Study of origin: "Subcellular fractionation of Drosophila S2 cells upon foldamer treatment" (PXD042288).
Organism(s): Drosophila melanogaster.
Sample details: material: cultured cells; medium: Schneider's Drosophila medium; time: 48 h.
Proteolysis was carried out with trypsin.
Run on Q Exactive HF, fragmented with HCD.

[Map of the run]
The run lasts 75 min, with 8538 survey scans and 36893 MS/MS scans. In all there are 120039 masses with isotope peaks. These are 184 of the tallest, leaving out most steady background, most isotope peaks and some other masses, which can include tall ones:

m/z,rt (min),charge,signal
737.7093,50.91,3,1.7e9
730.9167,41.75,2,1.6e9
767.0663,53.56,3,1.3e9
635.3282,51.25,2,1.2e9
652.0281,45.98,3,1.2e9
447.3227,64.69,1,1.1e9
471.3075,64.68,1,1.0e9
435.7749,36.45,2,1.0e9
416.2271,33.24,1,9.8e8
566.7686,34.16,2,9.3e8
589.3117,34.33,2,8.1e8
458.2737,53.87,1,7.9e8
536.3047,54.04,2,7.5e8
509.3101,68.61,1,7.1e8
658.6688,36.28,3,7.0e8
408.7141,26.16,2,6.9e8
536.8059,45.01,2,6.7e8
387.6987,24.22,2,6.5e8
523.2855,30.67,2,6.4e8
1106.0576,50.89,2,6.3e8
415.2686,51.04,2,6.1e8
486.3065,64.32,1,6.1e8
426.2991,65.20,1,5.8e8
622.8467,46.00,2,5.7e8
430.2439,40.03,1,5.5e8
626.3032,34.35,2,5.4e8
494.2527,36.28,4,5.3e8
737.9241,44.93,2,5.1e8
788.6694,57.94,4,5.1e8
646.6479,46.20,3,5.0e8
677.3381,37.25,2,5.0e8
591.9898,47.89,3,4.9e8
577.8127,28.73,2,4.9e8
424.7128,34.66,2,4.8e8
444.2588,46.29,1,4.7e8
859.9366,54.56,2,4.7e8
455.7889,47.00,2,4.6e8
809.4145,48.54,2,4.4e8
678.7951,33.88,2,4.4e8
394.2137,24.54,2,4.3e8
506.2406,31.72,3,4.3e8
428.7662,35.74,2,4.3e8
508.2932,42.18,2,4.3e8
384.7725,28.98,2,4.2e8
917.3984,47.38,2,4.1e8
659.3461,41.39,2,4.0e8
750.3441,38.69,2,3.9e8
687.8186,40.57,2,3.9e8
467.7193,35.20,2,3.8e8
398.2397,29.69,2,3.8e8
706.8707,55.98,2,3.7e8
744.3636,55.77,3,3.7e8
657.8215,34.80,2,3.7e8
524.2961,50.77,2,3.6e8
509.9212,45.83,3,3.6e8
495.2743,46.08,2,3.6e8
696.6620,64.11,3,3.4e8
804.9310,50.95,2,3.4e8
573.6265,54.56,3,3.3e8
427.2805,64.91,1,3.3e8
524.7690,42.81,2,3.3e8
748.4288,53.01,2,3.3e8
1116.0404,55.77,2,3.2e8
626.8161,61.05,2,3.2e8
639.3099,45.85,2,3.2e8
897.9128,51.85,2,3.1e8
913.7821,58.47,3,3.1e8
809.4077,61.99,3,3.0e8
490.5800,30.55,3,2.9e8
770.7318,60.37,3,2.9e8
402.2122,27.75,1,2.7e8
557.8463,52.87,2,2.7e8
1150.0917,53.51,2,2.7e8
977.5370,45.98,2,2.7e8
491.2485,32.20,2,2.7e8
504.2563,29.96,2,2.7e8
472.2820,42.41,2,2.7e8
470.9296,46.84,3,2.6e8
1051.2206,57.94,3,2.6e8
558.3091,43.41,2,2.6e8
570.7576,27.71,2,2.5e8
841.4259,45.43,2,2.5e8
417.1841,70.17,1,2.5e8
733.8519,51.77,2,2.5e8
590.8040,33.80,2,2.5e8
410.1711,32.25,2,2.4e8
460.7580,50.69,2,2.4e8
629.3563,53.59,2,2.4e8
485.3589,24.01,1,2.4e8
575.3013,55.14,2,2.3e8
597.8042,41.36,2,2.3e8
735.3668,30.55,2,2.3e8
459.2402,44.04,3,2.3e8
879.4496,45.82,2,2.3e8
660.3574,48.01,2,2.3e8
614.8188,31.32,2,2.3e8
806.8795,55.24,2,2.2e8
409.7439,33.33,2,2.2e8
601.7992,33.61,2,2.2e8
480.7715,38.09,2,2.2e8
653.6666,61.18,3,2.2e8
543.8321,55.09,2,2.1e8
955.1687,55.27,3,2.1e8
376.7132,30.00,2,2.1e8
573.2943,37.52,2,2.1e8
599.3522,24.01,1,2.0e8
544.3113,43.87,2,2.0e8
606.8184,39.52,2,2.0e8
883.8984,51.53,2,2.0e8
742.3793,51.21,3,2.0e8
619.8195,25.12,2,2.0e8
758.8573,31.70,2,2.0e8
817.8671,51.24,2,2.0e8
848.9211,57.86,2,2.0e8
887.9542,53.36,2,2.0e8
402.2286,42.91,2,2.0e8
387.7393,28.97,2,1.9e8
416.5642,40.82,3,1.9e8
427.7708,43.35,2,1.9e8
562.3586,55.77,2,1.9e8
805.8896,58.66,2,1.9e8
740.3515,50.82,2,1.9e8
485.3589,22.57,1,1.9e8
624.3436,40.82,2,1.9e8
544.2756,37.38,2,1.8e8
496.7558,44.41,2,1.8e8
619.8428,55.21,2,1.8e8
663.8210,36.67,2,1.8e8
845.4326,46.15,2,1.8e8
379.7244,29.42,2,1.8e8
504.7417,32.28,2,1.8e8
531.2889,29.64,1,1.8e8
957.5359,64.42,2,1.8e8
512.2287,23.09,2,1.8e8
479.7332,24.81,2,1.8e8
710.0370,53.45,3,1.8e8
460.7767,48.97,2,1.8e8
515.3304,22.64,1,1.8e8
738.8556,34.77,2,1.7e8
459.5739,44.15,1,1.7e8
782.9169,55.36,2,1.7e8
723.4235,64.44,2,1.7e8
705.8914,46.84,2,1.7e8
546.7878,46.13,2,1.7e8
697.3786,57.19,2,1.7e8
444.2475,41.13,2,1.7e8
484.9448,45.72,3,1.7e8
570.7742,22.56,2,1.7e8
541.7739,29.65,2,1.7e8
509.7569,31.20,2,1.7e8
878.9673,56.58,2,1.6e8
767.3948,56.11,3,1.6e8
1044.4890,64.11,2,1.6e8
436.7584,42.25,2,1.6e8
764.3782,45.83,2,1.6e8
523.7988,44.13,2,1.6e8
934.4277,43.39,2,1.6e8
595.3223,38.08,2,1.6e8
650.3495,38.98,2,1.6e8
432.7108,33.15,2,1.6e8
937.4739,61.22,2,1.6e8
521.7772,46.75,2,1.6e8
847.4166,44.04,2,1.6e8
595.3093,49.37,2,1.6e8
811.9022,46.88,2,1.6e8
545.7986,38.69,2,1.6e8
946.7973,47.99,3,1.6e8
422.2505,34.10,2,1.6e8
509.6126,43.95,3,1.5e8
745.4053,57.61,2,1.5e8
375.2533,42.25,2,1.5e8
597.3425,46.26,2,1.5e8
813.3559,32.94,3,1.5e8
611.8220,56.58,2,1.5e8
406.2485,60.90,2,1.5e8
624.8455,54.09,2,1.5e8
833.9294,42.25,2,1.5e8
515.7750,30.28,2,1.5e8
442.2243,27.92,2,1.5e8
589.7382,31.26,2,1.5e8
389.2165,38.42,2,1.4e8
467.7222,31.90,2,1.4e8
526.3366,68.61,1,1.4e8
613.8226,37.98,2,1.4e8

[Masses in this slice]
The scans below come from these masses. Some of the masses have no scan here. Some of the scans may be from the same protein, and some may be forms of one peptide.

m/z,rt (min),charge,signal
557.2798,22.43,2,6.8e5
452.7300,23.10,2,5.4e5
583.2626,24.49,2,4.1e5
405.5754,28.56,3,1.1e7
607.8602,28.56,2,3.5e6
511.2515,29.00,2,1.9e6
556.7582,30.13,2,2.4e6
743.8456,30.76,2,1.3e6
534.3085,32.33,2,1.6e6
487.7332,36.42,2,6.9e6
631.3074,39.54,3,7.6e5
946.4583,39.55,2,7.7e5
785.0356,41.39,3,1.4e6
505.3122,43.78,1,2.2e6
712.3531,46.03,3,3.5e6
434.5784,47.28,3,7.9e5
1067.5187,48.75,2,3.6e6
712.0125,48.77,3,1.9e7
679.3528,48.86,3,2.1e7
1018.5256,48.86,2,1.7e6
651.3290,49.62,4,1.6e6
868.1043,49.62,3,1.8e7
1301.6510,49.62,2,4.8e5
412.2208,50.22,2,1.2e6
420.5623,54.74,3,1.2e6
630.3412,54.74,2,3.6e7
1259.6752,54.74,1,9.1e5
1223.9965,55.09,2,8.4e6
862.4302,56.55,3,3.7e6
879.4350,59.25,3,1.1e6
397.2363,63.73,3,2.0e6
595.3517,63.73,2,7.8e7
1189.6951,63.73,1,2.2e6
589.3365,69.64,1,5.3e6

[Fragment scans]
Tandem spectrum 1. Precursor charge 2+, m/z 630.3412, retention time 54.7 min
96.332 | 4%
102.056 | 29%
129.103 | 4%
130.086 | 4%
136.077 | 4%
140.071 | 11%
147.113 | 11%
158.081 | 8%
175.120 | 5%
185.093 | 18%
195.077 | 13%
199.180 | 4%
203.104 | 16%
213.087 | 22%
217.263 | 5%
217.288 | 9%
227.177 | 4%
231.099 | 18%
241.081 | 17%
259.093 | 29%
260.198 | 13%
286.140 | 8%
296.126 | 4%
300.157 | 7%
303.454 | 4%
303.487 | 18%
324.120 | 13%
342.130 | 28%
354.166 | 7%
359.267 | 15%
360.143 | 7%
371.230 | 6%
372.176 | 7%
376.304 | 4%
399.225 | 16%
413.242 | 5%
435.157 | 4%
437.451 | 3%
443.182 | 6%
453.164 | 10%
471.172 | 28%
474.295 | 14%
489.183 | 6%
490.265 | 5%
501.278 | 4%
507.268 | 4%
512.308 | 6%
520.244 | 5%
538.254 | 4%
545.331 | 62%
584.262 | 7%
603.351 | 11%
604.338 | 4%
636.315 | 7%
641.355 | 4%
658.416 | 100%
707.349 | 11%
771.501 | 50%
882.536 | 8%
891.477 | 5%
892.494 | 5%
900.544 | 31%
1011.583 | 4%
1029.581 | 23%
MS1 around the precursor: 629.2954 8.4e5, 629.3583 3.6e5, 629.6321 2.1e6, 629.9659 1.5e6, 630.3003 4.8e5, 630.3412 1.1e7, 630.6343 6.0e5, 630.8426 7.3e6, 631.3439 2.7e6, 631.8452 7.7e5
Fragment ions: y1 (147.113), y2 (260.198), y3 (359.267), y4 (474.295), y5 (545.331), y6 (658.416), y7 (771.501), y8 (900.544), y9 (1029.581), b2 (231.099), b3 (360.143), b4 (489.183), y1-H2O (129.103), y1-NH3 (130.086), y8-H2O (882.536), y9-H2O (1011.583), b2-H2O (213.087), b3-H2O (342.130), b4-H2O (471.172), b5-H2O (584.262), a1 (102.056), a2 (203.104), II-CO internal (199.180), II internal (227.177), EE-H2O internal (241.081), EE internal (259.093), ADV internal (286.140), IAD internal (300.157), EEI-H2O internal (354.166), EEI internal (372.176), IADV internal (399.225), IIAD internal (413.242)
Sequence: ETEEIIADVLK - 0.99

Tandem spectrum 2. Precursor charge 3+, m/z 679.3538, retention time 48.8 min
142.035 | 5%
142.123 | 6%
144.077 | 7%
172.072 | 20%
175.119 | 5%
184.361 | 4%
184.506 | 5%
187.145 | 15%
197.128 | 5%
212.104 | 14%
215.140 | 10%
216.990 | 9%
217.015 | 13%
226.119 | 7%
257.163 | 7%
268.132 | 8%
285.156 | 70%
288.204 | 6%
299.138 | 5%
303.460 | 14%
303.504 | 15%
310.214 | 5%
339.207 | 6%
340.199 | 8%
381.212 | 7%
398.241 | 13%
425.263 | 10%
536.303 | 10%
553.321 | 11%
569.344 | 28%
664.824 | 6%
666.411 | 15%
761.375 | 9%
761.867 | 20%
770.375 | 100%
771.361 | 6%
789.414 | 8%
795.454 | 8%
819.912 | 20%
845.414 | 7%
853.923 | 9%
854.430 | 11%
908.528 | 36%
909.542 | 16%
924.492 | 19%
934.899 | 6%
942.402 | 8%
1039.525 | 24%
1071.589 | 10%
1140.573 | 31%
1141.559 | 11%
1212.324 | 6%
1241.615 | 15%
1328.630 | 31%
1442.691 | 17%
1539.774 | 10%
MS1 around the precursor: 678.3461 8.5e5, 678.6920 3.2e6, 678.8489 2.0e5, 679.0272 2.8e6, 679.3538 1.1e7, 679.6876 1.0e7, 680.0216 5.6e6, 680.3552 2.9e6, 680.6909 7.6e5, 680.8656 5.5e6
Fragment ions: y1 (175.119), y2 (288.204), y3 (425.263), y4 (553.321), y5 (666.411), y6 (795.454), y7 (924.492), y8 (1039.525), y9 (1140.573), y11++ (664.824), y12 (1442.691), y13++ (770.375), y14++ (819.912), b2 (172.072), b3 (285.156), b4 (398.241), b12 (1241.615), y4-NH3 (536.303), y13-H2O++ (761.375), y13-NH3++ (761.867), b3-NH3 (268.132), b4-NH3 (381.212), a2 (144.077), a3 (257.163), VP internal (197.128), PN internal (212.104), PNS internal (299.138), LVP internal (310.214)
Sequence: NGLLVPNSTTDEELQHLR - 0.99

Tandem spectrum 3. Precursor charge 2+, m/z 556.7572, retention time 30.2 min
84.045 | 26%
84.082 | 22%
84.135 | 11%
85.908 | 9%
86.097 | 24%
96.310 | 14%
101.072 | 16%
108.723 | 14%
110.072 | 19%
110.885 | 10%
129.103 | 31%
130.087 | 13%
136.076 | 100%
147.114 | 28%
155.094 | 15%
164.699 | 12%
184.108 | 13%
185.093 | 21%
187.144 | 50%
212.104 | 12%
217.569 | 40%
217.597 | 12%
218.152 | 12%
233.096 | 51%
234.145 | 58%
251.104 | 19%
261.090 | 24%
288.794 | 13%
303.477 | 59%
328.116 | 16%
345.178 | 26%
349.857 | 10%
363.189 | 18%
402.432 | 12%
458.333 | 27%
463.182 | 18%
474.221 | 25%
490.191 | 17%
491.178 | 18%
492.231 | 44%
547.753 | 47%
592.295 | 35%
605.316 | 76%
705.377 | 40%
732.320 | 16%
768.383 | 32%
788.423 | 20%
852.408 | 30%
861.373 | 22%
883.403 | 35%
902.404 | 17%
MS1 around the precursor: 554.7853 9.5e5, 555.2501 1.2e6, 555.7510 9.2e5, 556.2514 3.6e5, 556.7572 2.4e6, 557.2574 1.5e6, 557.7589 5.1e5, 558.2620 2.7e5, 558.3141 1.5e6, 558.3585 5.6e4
Fragment ions: no ion series assigned
Sequence: unknown

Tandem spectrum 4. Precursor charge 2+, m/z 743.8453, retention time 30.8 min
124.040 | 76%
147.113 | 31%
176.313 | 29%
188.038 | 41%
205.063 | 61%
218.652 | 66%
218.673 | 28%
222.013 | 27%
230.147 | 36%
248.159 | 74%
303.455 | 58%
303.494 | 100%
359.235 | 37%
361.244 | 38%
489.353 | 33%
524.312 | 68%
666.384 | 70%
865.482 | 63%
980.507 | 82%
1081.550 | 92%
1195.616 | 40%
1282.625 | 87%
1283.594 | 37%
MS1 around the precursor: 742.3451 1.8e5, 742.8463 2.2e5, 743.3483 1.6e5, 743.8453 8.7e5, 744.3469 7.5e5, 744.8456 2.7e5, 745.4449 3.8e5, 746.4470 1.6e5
Fragment ions: y1 (147.113), y2 (248.159), y3 (361.244), y4 (524.312), y6 (666.384), y8 (865.482), y9 (980.507), y10 (1081.550), y11 (1195.616), y12 (1282.625), b2 (205.063), y2-H2O (230.147)
Sequence: GM(+15.99)SNTDAQAAYITK - 0.99

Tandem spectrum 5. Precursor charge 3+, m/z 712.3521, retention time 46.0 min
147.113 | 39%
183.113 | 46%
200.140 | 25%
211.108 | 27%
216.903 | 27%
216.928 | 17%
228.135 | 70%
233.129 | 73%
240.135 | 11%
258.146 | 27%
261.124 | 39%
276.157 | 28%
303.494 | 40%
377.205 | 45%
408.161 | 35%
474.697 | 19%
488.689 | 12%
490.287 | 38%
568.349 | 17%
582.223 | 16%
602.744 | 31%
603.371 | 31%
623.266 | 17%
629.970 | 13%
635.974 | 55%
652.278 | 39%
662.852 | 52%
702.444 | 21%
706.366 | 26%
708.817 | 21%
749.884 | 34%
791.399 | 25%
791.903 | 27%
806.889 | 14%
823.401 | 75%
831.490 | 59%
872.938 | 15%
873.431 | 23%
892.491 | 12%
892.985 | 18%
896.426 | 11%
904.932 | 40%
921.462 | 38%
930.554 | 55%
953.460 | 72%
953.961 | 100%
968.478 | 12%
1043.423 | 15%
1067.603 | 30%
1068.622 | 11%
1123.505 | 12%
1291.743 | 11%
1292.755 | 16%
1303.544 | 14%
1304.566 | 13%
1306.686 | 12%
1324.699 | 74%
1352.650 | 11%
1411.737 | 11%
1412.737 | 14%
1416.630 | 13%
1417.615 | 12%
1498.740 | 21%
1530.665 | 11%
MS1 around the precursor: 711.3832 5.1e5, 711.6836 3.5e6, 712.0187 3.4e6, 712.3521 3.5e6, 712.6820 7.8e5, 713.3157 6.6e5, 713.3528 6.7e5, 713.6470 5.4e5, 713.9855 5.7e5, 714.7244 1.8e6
Fragment ions: y1 (147.113), y2 (276.157), y3 (377.205), y4 (490.287), y5 (603.371), y6 (702.444), y7 (831.490), y8 (930.554), y9 (1067.603), y12 (1412.737), y16++ (953.961), b2 (228.135), b10++ (602.744), b11 (1303.544), b11++ (652.278), y2-H2O (258.146), y15-H2O++ (896.426), b2-NH3 (211.108), a2 (200.140), PYM[+15.9949] internal (408.161), PYM[+15.9949]SS internal (582.223)
Sequence: INPYM[+15.9949]SSPC[+58.0055]HVEVILTEK via the M+1 peak - 0.85

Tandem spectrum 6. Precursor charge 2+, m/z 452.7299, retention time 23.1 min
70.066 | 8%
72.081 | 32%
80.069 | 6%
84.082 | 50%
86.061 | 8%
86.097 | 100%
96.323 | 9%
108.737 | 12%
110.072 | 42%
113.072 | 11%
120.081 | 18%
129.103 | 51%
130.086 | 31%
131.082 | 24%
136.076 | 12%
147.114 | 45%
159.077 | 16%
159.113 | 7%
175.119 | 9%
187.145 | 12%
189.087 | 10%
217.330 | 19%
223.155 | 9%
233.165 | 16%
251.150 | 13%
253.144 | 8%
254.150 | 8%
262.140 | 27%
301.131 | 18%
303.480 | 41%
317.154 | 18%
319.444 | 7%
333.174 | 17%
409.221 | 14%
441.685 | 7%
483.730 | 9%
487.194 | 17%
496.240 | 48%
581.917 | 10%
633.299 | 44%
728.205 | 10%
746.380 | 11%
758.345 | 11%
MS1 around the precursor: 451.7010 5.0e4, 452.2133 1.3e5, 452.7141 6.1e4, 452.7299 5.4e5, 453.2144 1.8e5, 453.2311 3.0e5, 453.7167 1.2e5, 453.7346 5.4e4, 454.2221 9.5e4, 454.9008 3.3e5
Fragment ions: y1 (147.114), y5 (633.299), y5++ (317.154), y6 (746.380), b2 (159.077), b7 (758.345), y1-H2O (129.103), y1-NH3 (130.086), b3-H2O (254.150), a2 (131.082), YDAH internal (487.194), Imm-K-NH3 (84.082), Imm-L/I (86.097), Imm-H (110.072), Imm-Y (136.076)
Sequence: ASIYDAHK - 0.30

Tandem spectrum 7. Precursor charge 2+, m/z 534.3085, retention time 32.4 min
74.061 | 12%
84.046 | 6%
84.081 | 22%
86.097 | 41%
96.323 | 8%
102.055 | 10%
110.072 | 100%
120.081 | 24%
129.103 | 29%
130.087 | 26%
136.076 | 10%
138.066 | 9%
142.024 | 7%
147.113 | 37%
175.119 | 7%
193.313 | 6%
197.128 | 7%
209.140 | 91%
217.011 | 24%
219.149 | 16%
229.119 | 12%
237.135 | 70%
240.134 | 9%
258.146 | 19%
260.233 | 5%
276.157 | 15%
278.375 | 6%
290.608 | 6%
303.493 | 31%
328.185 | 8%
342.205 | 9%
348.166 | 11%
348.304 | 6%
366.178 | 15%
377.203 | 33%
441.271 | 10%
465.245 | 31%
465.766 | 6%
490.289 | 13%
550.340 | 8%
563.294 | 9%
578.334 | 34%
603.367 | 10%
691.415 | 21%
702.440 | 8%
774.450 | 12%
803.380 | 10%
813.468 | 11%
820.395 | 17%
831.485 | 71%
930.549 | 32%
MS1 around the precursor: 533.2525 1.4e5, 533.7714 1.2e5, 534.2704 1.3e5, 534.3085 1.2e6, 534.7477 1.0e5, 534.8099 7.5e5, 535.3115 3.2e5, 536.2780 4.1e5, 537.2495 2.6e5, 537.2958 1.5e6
Fragment ions: y1 (147.113), y2 (276.157), y3 (377.203), y4 (490.289), y5 (603.367), y6 (702.440), y7 (831.485), y8 (930.549), b2 (237.135), b3 (366.178), b4 (465.245), b5 (578.334), b6 (691.415), y1-H2O (129.103), y1-NH3 (130.087), y2-H2O (258.146), y7-H2O (813.468), b3-H2O (348.166), b7-H2O (774.450), a2 (209.140), VE internal (229.119), VEV internal (328.185), EVI internal (342.205), VEVI internal (441.271), Imm-T (74.061), Imm-E-H2O (84.046), Imm-K-NH3 (84.081), Imm-L/I (86.097), Imm-E (102.055), Imm-H (110.072)
Sequence: HVEVILTEK - 0.99

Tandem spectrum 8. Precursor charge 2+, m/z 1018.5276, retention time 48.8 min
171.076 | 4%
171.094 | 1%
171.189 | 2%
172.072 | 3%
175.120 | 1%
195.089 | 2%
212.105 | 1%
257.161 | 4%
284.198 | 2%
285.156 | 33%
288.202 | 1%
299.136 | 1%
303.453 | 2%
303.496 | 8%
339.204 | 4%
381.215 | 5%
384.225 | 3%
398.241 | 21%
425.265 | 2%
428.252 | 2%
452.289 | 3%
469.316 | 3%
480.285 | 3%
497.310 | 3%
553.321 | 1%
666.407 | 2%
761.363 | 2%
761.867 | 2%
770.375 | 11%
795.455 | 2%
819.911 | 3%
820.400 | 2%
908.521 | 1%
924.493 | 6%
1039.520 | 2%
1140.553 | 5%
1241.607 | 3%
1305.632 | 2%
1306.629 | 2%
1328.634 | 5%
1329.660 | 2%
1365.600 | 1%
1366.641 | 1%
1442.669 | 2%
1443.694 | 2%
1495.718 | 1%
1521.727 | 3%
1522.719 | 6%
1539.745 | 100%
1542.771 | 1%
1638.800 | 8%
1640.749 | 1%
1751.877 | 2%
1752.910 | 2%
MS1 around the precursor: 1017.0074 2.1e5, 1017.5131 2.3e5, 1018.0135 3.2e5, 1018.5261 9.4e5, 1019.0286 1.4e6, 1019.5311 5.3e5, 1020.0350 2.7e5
The same neutral mass as scan 2, in a different charge state and at about the same time. Shared peaks include that scan's y4, y5, y6, y7, y8, y9, y13++ and y14++.
Fragment ions: y1 (175.120), y2 (288.202), y3 (425.265), y4 (553.321), y5 (666.407), y6 (795.455), y7 (924.493), y8 (1039.520), y9 (1140.553), y11 (1328.634), y13 (1539.745), y13++ (770.375), y14 (1638.800), y14++ (819.911), y15 (1751.877), b2 (172.072), b3 (285.156), b4 (398.241), b5 (497.310), b12 (1241.607), y13-H2O (1521.727), y13-NH3 (1522.719), y13-H2O++ (761.363), y13-NH3++ (761.867), b4-NH3 (381.215), b5-NH3 (480.285), a3 (257.161), a5 (469.316), PN internal (212.105), GLL internal (284.198), PNS internal (299.136)
Sequence: NGLLVPNSTTDEELQHLR - 0.99

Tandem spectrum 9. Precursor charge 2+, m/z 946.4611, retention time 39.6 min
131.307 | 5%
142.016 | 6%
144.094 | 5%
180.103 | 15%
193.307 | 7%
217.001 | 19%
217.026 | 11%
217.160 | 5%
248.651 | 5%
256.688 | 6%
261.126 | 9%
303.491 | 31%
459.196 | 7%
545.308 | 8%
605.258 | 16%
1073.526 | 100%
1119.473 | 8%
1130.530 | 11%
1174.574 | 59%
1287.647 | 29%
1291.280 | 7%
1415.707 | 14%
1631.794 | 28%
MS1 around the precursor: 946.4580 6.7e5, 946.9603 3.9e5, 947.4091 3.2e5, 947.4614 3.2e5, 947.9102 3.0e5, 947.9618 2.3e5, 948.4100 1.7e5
Fragment ions: y4 (545.308), y9 (1073.526), y10 (1174.574), y11 (1287.647), y12 (1415.707), y14 (1631.794), b2 (261.126), b5 (605.258), b4-H2O (459.196)
Sequence: IM(+15.99)SEQITPNTTDQLER - 0.90

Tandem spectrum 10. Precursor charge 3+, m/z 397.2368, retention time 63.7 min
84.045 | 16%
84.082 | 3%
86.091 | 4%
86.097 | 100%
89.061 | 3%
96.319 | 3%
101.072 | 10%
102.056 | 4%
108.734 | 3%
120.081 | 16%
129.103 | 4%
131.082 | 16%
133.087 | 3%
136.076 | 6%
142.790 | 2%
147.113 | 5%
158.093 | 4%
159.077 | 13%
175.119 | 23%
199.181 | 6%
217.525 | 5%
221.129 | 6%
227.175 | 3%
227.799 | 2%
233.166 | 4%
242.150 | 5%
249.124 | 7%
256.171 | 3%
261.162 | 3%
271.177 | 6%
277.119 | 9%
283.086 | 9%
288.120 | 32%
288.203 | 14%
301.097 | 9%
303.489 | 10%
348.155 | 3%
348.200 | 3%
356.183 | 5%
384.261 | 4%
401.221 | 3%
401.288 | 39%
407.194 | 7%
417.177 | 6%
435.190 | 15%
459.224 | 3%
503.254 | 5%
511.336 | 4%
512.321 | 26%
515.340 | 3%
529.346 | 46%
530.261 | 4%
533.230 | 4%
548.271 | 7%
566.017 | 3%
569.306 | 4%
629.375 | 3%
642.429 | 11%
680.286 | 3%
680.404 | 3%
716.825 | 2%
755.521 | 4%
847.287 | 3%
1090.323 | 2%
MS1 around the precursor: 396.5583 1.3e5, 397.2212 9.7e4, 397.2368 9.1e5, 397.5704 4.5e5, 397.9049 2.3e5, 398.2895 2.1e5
Fragment ions: y1 (175.119), y2 (288.203), y3 (401.288), y4 (529.346), y5 (642.429), y6 (755.521), b2 (159.077), b3 (288.120), b4 (435.190), b5 (548.271), y1-NH3 (158.093), y2-NH3 (271.177), y3-NH3 (384.261), y4-H2O (511.336), y4-NH3 (512.321), b4-H2O (417.177), b5-H2O (530.261), a2 (131.082), a4 (407.194), LL-CO internal (199.181), LL internal (227.175), FL-CO internal (233.166), LQ internal (242.150), EF-CO internal (249.124), FL internal (261.162), EF internal (277.119), AEF internal (348.155), Imm-E-H2O (84.045), Imm-L/I (86.097), Imm-Q (101.072), Imm-E (102.056), Imm-F (120.081)
Sequence: SAEFLLQLLR - 0.99

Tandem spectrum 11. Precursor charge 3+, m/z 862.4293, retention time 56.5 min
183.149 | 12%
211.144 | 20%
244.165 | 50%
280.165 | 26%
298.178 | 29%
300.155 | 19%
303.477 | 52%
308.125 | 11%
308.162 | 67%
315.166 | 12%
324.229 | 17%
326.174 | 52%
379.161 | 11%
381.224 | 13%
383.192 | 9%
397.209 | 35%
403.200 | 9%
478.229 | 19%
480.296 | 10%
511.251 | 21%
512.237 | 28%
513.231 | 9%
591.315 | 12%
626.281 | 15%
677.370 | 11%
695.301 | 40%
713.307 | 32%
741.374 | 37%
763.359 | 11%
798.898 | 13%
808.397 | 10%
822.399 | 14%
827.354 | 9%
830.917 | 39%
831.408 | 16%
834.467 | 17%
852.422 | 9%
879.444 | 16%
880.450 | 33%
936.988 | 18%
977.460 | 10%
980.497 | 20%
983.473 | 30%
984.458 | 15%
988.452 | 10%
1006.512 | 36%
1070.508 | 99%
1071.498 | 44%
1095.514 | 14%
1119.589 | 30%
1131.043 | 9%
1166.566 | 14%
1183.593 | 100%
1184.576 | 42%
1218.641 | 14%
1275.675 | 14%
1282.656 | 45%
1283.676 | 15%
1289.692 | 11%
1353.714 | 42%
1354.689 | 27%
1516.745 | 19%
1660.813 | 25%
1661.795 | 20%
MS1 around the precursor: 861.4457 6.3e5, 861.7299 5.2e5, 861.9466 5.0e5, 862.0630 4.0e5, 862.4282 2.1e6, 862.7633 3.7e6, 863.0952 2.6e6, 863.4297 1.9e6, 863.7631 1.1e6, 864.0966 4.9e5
Fragment ions: y2 (244.165), y3 (381.224), y4 (480.296), y7 (741.374), y9 (983.473), y10 (1070.508), y11 (1183.593), y12 (1282.656), y13 (1353.714), y14 (1516.745), y16 (1660.813), y16++ (830.917), y17++ (880.450), y18++ (936.988), y19++ (980.497), b3 (326.174), b4 (397.209), b5 (512.237), b6 (626.281), b7 (713.307), y10-CH4SO (1006.512), y11-CH4SO (1119.589), y11-NH3 (1166.566), y13-CH4SO (1289.692), y16-NH3++ (822.399), b3-H2O (308.162), b7-H2O (695.301), b8-H2O (808.397), a3 (298.178), IAD internal (300.155), GSY internal (308.125), NSL internal (315.166), GSYA internal (379.161)
Sequence: (-17.03)-QTIADNSLVGSYAVLSNQGGM(+15.99)VHPK - 0.99

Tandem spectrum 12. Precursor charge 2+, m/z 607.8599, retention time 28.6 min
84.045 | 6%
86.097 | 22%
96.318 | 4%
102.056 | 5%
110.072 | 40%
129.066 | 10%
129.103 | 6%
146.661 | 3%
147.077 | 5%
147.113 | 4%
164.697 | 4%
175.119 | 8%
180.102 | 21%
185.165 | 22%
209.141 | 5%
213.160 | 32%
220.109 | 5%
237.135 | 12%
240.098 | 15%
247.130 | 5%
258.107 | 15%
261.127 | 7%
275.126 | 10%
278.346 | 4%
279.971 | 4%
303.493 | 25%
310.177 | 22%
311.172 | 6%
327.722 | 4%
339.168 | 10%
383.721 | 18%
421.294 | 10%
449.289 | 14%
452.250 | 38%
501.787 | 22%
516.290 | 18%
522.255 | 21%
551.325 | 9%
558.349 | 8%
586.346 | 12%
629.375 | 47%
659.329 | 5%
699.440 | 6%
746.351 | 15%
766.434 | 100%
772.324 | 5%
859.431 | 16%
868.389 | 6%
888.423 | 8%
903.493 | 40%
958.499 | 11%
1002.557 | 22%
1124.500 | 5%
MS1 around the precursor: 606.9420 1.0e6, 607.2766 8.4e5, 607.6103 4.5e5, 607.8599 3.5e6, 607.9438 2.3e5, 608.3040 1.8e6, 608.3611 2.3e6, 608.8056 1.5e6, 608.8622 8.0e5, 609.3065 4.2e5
Fragment ions: y1 (175.119), y4 (516.290), y5 (629.375), y6 (766.434), y6++ (383.721), y7 (903.493), y7++ (452.250), y8 (1002.557), y8++ (501.787), b2 (213.160), b4 (449.289), b5 (586.346), a2 (185.165), a4 (421.294), a5 (558.349), VH-CO internal (209.141), VH internal (237.135), HH-CO internal (247.130), HH internal (275.126), Imm-Q-NH3 (84.045), Imm-L/I (86.097), Imm-H (110.072)
Sequence: LVVHHIQVNR - 0.99

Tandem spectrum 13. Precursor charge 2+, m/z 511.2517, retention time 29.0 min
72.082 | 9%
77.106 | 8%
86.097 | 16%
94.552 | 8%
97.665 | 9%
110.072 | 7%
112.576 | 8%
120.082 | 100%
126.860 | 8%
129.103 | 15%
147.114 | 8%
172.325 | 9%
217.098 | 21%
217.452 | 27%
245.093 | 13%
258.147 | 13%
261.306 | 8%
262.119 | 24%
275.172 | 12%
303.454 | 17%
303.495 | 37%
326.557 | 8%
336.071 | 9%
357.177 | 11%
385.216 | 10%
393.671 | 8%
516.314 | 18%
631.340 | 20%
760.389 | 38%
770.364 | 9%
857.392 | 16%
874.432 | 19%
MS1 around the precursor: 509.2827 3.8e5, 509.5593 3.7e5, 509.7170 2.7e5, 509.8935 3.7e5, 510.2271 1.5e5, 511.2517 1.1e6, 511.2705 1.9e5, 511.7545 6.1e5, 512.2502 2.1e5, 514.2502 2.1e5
Fragment ions: y1 (147.114), y2 (275.172), y4 (516.314), y5 (631.340), y6 (760.389), y7 (874.432), b2 (262.119), y1-H2O (129.103), y2-NH3 (258.147), b2-NH3 (245.093), b7-H2O (857.392), DLQ internal (357.177), Imm-L/I (86.097), Imm-F (120.082)
Sequence: FNEDLQQK - 0.99

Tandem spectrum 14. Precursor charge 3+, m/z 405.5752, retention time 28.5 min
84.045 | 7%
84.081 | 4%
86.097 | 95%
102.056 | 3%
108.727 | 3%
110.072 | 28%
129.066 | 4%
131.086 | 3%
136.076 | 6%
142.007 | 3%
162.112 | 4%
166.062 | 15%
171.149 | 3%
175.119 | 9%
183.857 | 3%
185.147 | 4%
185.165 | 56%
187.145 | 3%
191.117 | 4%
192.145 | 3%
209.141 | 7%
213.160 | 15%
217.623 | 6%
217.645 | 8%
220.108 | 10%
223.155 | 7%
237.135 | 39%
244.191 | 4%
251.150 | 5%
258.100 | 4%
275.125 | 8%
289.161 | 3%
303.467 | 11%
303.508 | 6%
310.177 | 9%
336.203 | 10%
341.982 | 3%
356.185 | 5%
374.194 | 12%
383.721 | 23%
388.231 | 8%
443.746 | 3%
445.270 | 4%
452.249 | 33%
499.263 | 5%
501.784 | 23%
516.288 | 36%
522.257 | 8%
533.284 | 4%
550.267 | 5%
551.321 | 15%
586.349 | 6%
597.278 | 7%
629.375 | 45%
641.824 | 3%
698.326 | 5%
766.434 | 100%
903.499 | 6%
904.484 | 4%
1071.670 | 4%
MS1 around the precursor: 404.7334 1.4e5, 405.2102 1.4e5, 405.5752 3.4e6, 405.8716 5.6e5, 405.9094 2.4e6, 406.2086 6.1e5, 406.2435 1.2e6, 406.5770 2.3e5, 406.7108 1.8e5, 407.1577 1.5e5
The same neutral mass as scan 12, in a different charge state and at about the same time. The peaks in common include that scan's y1, y4, y5, y6, y6++, y7, y7++ and y8++.
Fragment ions: y1 (175.119), y2 (289.161), y3 (388.231), y4 (516.288), y5 (629.375), y6 (766.434), y6++ (383.721), y7 (903.499), y7++ (452.249), y8++ (501.784), y9++ (551.321), b2 (213.160), b5 (586.349), y4-NH3 (499.263), a2 (185.165), VH-CO internal (209.141), HI-CO internal (223.155), VH internal (237.135), HI internal (251.150), HH internal (275.125), VVH internal (336.203), VHH internal (374.194), Imm-Q-NH3 (84.045), Imm-L/I (86.097), Imm-H (110.072)
Sequence: LVVHHIQVNR - 0.99

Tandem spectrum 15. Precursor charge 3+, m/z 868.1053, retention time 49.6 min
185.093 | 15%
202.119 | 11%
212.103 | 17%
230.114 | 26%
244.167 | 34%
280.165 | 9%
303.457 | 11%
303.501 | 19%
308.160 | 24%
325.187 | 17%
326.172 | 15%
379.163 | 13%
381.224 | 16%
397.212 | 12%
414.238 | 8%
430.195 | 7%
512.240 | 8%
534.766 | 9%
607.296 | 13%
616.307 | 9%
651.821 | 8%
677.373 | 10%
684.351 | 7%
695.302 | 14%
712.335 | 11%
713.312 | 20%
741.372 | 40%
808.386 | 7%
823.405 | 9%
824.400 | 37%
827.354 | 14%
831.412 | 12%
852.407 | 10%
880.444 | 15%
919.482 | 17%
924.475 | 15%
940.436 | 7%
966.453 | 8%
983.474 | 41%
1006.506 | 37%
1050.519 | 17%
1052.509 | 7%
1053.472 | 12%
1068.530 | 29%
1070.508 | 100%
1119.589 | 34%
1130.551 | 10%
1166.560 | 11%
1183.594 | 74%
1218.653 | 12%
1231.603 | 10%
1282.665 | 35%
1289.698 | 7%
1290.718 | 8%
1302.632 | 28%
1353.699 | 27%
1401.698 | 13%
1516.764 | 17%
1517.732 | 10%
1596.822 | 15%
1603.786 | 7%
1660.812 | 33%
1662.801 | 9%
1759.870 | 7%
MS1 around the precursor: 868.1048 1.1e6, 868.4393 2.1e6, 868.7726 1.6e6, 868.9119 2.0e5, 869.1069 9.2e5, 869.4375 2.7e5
Relative to scan 11, this peptide measures about 17.03 Da heavier. Shared peaks include scan 11's y9, y10, y11, y12, y13, y14, y16 and y17++. Moved by the same mass: scan 11's b4 to 414.238.
Fragment ions: y2 (244.167), y3 (381.224), y6 (684.351), y7 (741.372), y9 (983.474), y10 (1070.508), y11 (1183.594), y12 (1282.665), y13 (1353.699), y14 (1516.764), y15 (1603.786), y16 (1660.812), y17 (1759.870), y17++ (880.444), y22++ (1130.551), b2 (230.114), b4 (414.238), y7-CH4SO (677.373), y8-NH3 (852.407), y9-NH3 (966.453), y10-CH4SO (1006.506), y10-H2O (1052.509), y10-NH3 (1053.472), y11-CH4SO (1119.589), y11-NH3 (1166.560), y12-CH4SO (1218.653), y13-CH4SO (1289.698), y16-CH4SO (1596.822), b2-H2O (212.103), b3-H2O (325.187), b3-NH3 (326.172), b4-NH3 (397.212), b5-NH3 (512.240), b7-H2O (712.335), b7-NH3 (713.312), b9-H2O (924.475), b11-H2O (1068.530), b12-H2O (1231.603), b13-H2O (1302.632), b14-H2O (1401.698), a2 (202.119), GSYA internal (379.163), DNSL internal (430.195)
Sequence: QTIADNSLVGSYAVLSNQGGM(+15.99)VHPK - 0.99

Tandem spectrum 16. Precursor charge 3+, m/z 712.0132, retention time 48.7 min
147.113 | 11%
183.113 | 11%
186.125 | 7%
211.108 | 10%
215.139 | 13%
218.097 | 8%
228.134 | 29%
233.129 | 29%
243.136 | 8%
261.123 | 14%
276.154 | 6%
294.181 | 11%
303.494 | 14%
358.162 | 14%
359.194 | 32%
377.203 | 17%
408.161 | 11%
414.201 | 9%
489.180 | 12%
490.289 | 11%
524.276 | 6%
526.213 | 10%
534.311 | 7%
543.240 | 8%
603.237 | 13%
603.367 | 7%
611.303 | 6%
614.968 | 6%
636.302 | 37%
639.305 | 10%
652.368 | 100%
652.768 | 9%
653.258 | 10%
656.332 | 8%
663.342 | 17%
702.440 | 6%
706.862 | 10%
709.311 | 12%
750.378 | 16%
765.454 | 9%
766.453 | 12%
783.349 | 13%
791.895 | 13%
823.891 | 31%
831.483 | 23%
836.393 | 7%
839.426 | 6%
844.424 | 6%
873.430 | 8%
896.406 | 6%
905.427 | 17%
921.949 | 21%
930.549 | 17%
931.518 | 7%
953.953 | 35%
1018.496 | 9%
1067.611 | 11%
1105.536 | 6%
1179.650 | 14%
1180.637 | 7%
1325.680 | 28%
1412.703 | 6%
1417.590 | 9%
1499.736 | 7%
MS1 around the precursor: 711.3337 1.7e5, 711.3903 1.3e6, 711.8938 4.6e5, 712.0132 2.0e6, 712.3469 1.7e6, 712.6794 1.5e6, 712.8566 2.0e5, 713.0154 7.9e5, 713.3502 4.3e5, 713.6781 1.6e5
Relative to scan 7, this peptide measures about 1066.42 Da heavier. The peaks in common include scan 7's y1, y2, y3, y4, y5, y6, y7 and y8.
Fragment ions: y1 (147.113), y2 (276.154), y3 (377.203), y4 (490.289), y5 (603.367), y6 (702.440), y7 (831.483), y8 (930.549), y9 (1067.611), y9++ (534.311), y11 (1325.680), y11++ (663.342), y12 (1412.703), y12++ (706.862), y13 (1499.736), y13++ (750.378), y14++ (823.891), y15++ (905.427), y16++ (953.953), y16+++ (636.302), b2 (228.134), y3-H2O (359.194), y14-CH4SO++ (791.895), y15-CH4SO++ (873.430), y15-H2O++ (896.406), y16-CH4SO++ (921.949), b2-NH3 (211.108), PYM[+15.9949] internal (408.161)
Sequence: INPYM[+15.9949]SSPC[+58.0055]HVEVILTEK - 0.90

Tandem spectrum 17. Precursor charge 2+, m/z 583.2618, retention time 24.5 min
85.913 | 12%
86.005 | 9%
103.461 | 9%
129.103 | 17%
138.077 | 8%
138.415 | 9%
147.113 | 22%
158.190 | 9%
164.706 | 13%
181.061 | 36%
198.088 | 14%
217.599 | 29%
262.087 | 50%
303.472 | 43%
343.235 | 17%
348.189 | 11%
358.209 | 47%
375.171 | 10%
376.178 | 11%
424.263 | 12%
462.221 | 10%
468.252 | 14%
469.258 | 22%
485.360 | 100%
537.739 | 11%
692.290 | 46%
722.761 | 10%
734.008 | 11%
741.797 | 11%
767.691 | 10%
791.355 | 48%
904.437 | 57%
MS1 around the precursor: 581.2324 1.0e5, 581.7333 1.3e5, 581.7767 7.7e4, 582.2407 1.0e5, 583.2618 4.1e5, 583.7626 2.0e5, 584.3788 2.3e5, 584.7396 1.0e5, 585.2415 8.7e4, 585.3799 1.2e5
Fragment ions: y1 (147.113), y3 (348.189), y6 (692.290), y7 (791.355), y8 (904.437), b2 (262.087), b3 (375.171), y1-H2O (129.103), b2-CH4SO (198.088)
Sequence: NM(+15.99)LVDDNSNK - 0.99

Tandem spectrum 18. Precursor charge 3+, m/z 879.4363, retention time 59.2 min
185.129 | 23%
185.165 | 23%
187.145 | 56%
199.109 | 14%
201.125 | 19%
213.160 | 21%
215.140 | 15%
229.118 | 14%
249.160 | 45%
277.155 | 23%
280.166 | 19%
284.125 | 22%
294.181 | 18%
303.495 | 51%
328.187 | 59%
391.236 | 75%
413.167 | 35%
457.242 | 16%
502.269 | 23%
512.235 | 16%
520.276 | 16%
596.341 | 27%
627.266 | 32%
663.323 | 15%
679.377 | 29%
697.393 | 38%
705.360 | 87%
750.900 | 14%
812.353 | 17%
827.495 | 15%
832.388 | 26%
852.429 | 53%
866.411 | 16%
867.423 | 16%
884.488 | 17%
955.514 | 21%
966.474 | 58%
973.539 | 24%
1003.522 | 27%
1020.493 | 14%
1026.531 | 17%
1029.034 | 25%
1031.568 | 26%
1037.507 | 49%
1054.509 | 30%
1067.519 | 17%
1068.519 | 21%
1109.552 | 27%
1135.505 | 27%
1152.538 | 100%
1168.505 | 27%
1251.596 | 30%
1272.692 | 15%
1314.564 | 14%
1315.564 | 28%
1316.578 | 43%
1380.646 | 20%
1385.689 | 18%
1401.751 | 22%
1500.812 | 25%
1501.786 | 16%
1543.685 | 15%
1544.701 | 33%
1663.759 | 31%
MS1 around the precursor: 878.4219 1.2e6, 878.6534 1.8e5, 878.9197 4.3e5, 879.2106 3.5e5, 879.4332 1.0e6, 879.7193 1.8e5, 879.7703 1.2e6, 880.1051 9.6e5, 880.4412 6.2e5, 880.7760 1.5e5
Fragment ions: y2 (294.181), y3 (391.236), y4 (520.276), y6 (705.360), y7 (852.429), y8 (966.474), y9 (1037.507), y10 (1152.538), y11 (1251.596), y12 (1380.646), y15 (1663.759), y15++ (832.388), b2 (277.155), b9 (973.539), b13 (1385.689), y4-H2O (502.269), y9-NH3 (1020.493), y10-NH3 (1135.505), b4-H2O (457.242), b9-H2O (955.514), a2 (249.160), PT internal (199.109), TV internal (201.125), EV internal (229.118), PGE internal (284.125), PGEE internal (413.167), PGEEV internal (512.235), PTVGLQ internal (596.341), PGEEVD internal (627.266)
Sequence: LYPTVGLQTPGEEVDANFGQEPFK - 0.99

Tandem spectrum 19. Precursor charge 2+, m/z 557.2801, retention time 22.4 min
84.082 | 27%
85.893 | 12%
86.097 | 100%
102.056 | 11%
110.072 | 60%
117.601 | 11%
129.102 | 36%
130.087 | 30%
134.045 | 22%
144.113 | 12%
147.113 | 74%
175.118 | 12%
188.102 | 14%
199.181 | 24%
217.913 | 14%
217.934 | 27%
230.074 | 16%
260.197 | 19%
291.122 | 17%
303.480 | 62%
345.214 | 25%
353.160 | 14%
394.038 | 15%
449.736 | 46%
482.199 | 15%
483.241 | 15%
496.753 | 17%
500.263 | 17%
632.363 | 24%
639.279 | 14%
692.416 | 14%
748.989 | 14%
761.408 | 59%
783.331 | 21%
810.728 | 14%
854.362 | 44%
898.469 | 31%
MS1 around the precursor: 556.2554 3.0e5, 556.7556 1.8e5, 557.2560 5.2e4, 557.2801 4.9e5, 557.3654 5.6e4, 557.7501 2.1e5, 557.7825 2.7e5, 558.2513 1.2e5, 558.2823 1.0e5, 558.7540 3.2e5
Fragment ions: y1 (147.113), y2 (260.197), y6 (632.363), y7 (761.408), y8 (898.469), y8++ (449.736), y9++ (500.263), b3 (353.160), b4 (482.199), b7 (783.331), b8 (854.362), y1-H2O (129.102), y1-NH3 (130.087), a2 (188.102), Imm-K-NH3 (84.082), Imm-L/I (86.097), Imm-E (102.056), Imm-H (110.072)
Sequence: NTHETAQ(+0.98)AIK - 0.95

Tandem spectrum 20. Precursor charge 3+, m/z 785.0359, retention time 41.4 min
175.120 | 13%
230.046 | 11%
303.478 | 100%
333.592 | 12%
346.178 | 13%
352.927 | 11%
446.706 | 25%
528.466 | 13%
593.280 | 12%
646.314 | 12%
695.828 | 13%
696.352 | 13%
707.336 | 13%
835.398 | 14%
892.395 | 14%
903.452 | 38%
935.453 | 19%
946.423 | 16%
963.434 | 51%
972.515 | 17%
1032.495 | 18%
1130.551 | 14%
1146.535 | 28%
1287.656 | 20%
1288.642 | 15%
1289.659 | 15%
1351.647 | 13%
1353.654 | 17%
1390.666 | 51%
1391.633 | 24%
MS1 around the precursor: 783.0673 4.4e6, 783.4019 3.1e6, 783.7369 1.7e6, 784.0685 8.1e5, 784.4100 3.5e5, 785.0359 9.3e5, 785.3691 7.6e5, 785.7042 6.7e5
Fragment ions: y1 (175.120), y5 (646.314), y8 (903.452), y9 (1032.495), y10 (1146.535), y12 (1390.666), y12++ (695.828), b5 (593.280), b9 (892.395), b9++ (446.706), b10 (963.434), b10-NH3 (946.423)
Sequence: HQQAQAGNGAPFNEGSLDDIQR - 0.90

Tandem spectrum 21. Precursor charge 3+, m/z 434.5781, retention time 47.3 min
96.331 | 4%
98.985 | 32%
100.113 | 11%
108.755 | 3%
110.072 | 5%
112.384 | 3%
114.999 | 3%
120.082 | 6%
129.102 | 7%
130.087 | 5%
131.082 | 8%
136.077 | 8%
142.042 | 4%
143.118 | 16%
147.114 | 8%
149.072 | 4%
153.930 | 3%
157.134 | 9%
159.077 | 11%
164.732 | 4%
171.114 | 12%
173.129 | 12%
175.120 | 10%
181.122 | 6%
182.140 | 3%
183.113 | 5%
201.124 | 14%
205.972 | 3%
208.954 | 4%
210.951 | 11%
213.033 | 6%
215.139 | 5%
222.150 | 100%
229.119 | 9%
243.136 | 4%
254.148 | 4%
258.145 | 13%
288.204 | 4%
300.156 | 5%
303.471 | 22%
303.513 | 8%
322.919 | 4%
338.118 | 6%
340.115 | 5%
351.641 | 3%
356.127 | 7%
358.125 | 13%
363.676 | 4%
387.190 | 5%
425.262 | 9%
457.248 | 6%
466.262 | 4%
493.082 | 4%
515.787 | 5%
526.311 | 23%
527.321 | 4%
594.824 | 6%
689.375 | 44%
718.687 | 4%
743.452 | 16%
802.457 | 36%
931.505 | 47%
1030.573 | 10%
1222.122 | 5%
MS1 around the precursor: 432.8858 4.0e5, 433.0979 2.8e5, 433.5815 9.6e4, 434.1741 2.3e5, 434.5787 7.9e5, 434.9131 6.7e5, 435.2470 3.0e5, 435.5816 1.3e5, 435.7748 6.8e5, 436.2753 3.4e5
Fragment ions: y1 (175.120), y2 (288.204), y3 (425.262), y4 (526.311), y5 (689.375), y6 (802.457), y7 (931.505), y8 (1030.573), y8++ (515.787), y10++ (594.824), b2 (201.124), y7-H2O++ (457.248), b2-H2O (183.113), b3-H2O (254.148), a2 (173.129), SAV internal (258.145), AVE internal (300.156), SAVE internal (387.190), Imm-H (110.072), Imm-Y (136.077)
Sequence: ISAVELYTHLR - 0.99

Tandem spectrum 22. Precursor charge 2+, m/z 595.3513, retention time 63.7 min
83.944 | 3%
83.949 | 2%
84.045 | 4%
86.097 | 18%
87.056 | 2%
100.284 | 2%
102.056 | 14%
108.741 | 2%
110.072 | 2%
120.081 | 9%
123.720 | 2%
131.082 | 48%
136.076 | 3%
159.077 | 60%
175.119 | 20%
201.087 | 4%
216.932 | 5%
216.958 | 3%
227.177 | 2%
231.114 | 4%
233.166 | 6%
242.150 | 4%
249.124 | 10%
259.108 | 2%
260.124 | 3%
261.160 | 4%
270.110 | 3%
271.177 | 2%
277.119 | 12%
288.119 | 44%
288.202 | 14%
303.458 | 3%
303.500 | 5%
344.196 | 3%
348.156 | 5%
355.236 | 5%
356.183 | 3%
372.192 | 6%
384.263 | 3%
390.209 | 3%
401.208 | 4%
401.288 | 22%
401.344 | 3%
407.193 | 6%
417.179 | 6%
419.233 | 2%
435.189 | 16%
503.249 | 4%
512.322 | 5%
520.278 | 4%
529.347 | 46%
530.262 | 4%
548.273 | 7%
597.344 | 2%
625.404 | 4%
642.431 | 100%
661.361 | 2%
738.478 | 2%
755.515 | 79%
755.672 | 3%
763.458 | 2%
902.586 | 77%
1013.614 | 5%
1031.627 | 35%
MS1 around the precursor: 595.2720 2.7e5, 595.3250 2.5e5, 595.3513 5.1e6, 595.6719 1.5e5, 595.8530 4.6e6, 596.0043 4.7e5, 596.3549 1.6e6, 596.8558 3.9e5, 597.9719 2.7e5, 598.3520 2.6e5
The same neutral mass as scan 10, at another charge and at about the same time. The peaks in common include that scan's b4, b5, y1, y2, y3, y4, y5 and y6.
Fragment ions: y1 (175.119), y2 (288.202), y3 (401.288), y4 (529.347), y5 (642.431), y6 (755.515), y7 (902.586), y8 (1031.627), b2 (159.077), b3 (288.119), b4 (435.189), b5 (548.273), b6 (661.361), y2-NH3 (271.177), y3-NH3 (384.263), y4-NH3 (512.322), y5-NH3 (625.404), y8-H2O (1013.614), b3-H2O (270.110), b4-H2O (417.179), b5-H2O (530.262), a2 (131.082), a3 (260.124), a4 (407.193), a5 (520.278), AE internal (201.087), LL internal (227.177), FL-CO internal (233.166), LQ internal (242.150), EF-CO internal (249.124), EF-H2O internal (259.108), FL internal (261.160), EF internal (277.119), AEF internal (348.156), LLQ internal (355.236), Imm-E-H2O (84.045), Imm-L/I (86.097), Imm-E (102.056), Imm-F (120.081)
Sequence: SAEFLLQLLR - 0.99

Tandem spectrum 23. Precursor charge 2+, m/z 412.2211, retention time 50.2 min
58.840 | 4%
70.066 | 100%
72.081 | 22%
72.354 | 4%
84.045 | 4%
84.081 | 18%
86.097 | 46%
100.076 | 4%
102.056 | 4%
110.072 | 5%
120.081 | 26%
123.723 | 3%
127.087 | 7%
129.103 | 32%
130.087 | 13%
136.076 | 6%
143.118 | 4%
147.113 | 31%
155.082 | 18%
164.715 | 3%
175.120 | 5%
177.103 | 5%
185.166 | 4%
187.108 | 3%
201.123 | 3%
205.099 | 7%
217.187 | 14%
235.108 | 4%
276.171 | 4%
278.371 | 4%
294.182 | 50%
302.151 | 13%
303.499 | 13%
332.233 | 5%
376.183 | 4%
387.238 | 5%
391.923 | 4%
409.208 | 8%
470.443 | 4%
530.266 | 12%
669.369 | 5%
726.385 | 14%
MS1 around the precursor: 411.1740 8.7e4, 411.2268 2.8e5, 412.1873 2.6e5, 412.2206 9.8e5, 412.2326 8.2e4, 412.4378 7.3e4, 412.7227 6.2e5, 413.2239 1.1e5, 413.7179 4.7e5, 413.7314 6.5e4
Fragment ions: y1 (147.113), y2 (294.182), y3 (409.208), y5 (669.369), y6 (726.385), b2 (155.082), b3 (302.151), b5 (530.266), y1-H2O (129.103), y1-NH3 (130.087), y2-H2O (276.171), a2 (127.087), GF-CO internal (177.103), GF internal (205.099), Imm-P (70.066), Imm-K-NH3 (84.081), Imm-L/I (86.097), Imm-F (120.081)
Sequence: PGFLDFK - 0.95

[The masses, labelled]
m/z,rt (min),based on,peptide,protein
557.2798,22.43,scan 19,NTHETAQ(+0.98)AIK,RpL17
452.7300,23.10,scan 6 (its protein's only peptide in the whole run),ASIYDAHK (only a guess),"Gycalpha99B, if the peptide is right (rests on one peptide)"
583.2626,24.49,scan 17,NM(+15.99)LVDDNSNK,RanBPM
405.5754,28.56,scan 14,LVVHHIQVNR,RpL17
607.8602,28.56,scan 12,LVVHHIQVNR,RpL17
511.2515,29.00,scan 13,FNEDLQQK,Stat92E
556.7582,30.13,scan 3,unknown,-
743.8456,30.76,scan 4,GM(+15.99)SNTDAQAAYITK,Acbp1
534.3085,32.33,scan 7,HVEVILTEK,RpL17
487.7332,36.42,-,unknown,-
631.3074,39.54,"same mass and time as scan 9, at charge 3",IM(+15.99)SEQITPNTTDQLER,Stat92E
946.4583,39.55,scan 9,IM(+15.99)SEQITPNTTDQLER,Stat92E
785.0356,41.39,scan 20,HQQAQAGNGAPFNEGSLDDIQR,Stat92E
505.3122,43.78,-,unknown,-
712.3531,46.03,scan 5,INPYM[+15.9949]SSPC[+58.0055]HVEVILTEK via the M+1 peak,RpL17
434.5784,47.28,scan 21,ISAVELYTHLR,Stat92E
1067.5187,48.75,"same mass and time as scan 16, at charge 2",INPYM[+15.9949]SSPC[+58.0055]HVEVILTEK,RpL17
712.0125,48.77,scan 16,INPYM[+15.9949]SSPC[+58.0055]HVEVILTEK,RpL17
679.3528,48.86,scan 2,NGLLVPNSTTDEELQHLR,eIF6
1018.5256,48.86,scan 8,NGLLVPNSTTDEELQHLR,eIF6
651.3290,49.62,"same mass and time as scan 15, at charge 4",QTIADNSLVGSYAVLSNQGGM(+15.99)VHPK,eIF6
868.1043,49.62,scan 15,QTIADNSLVGSYAVLSNQGGM(+15.99)VHPK,eIF6
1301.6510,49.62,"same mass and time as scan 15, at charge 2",QTIADNSLVGSYAVLSNQGGM(+15.99)VHPK,eIF6
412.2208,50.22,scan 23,PGFLDFK,Acbp1
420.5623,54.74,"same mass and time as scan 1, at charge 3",ETEEIIADVLK,eIF6
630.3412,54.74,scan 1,ETEEIIADVLK,eIF6
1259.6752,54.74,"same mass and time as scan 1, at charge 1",ETEEIIADVLK,eIF6
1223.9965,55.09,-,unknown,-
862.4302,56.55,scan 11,(-17.03)-QTIADNSLVGSYAVLSNQGGM(+15.99)VHPK,eIF6
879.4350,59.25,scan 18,LYPTVGLQTPGEEVDANFGQEPFK,RanBPM
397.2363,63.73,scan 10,SAEFLLQLLR,RpL17
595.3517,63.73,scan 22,SAEFLLQLLR,RpL17
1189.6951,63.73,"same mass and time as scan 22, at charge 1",SAEFLLQLLR,RpL17
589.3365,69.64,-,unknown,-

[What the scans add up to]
- Scans 1, 2, 8, 11 and 15: 3 peptides of Eukaryotic translation initiation factor 6 (eIF6, P56538). These scans cover residues 68-85, 124-134 and 140-164 of its 245 residues.
- Scans 4 and 23: 2 peptides of Acyl-CoA binding protein 1, isoform A (Acbp1, Q9VLS4). These scans cover residues 46-52 and 65-78 of its 90 residues.
- Scans 5, 7, 10, 12, 14, 16, 19 and 22: 5 peptides of Large ribosomal subunit protein uL22 (RpL17, Q9W3W8). These scans cover residues 28-37, 87-96, 112-121 and 136-153 of its 186 residues.
- Scans 9, 13, 20 and 21: 4 peptides of Signal transducer and transcription activator (Stat92E, Q24151). These scans cover residues 41-56, 61-68, 94-104 and 271-292 of its 761 residues.
- Scans 17 and 18: 2 peptides of Ran-binding proteins 9/10 homolog (RanBPM, Q4Z8K6). These scans cover residues 565-588 and 779-788 of its 962 residues.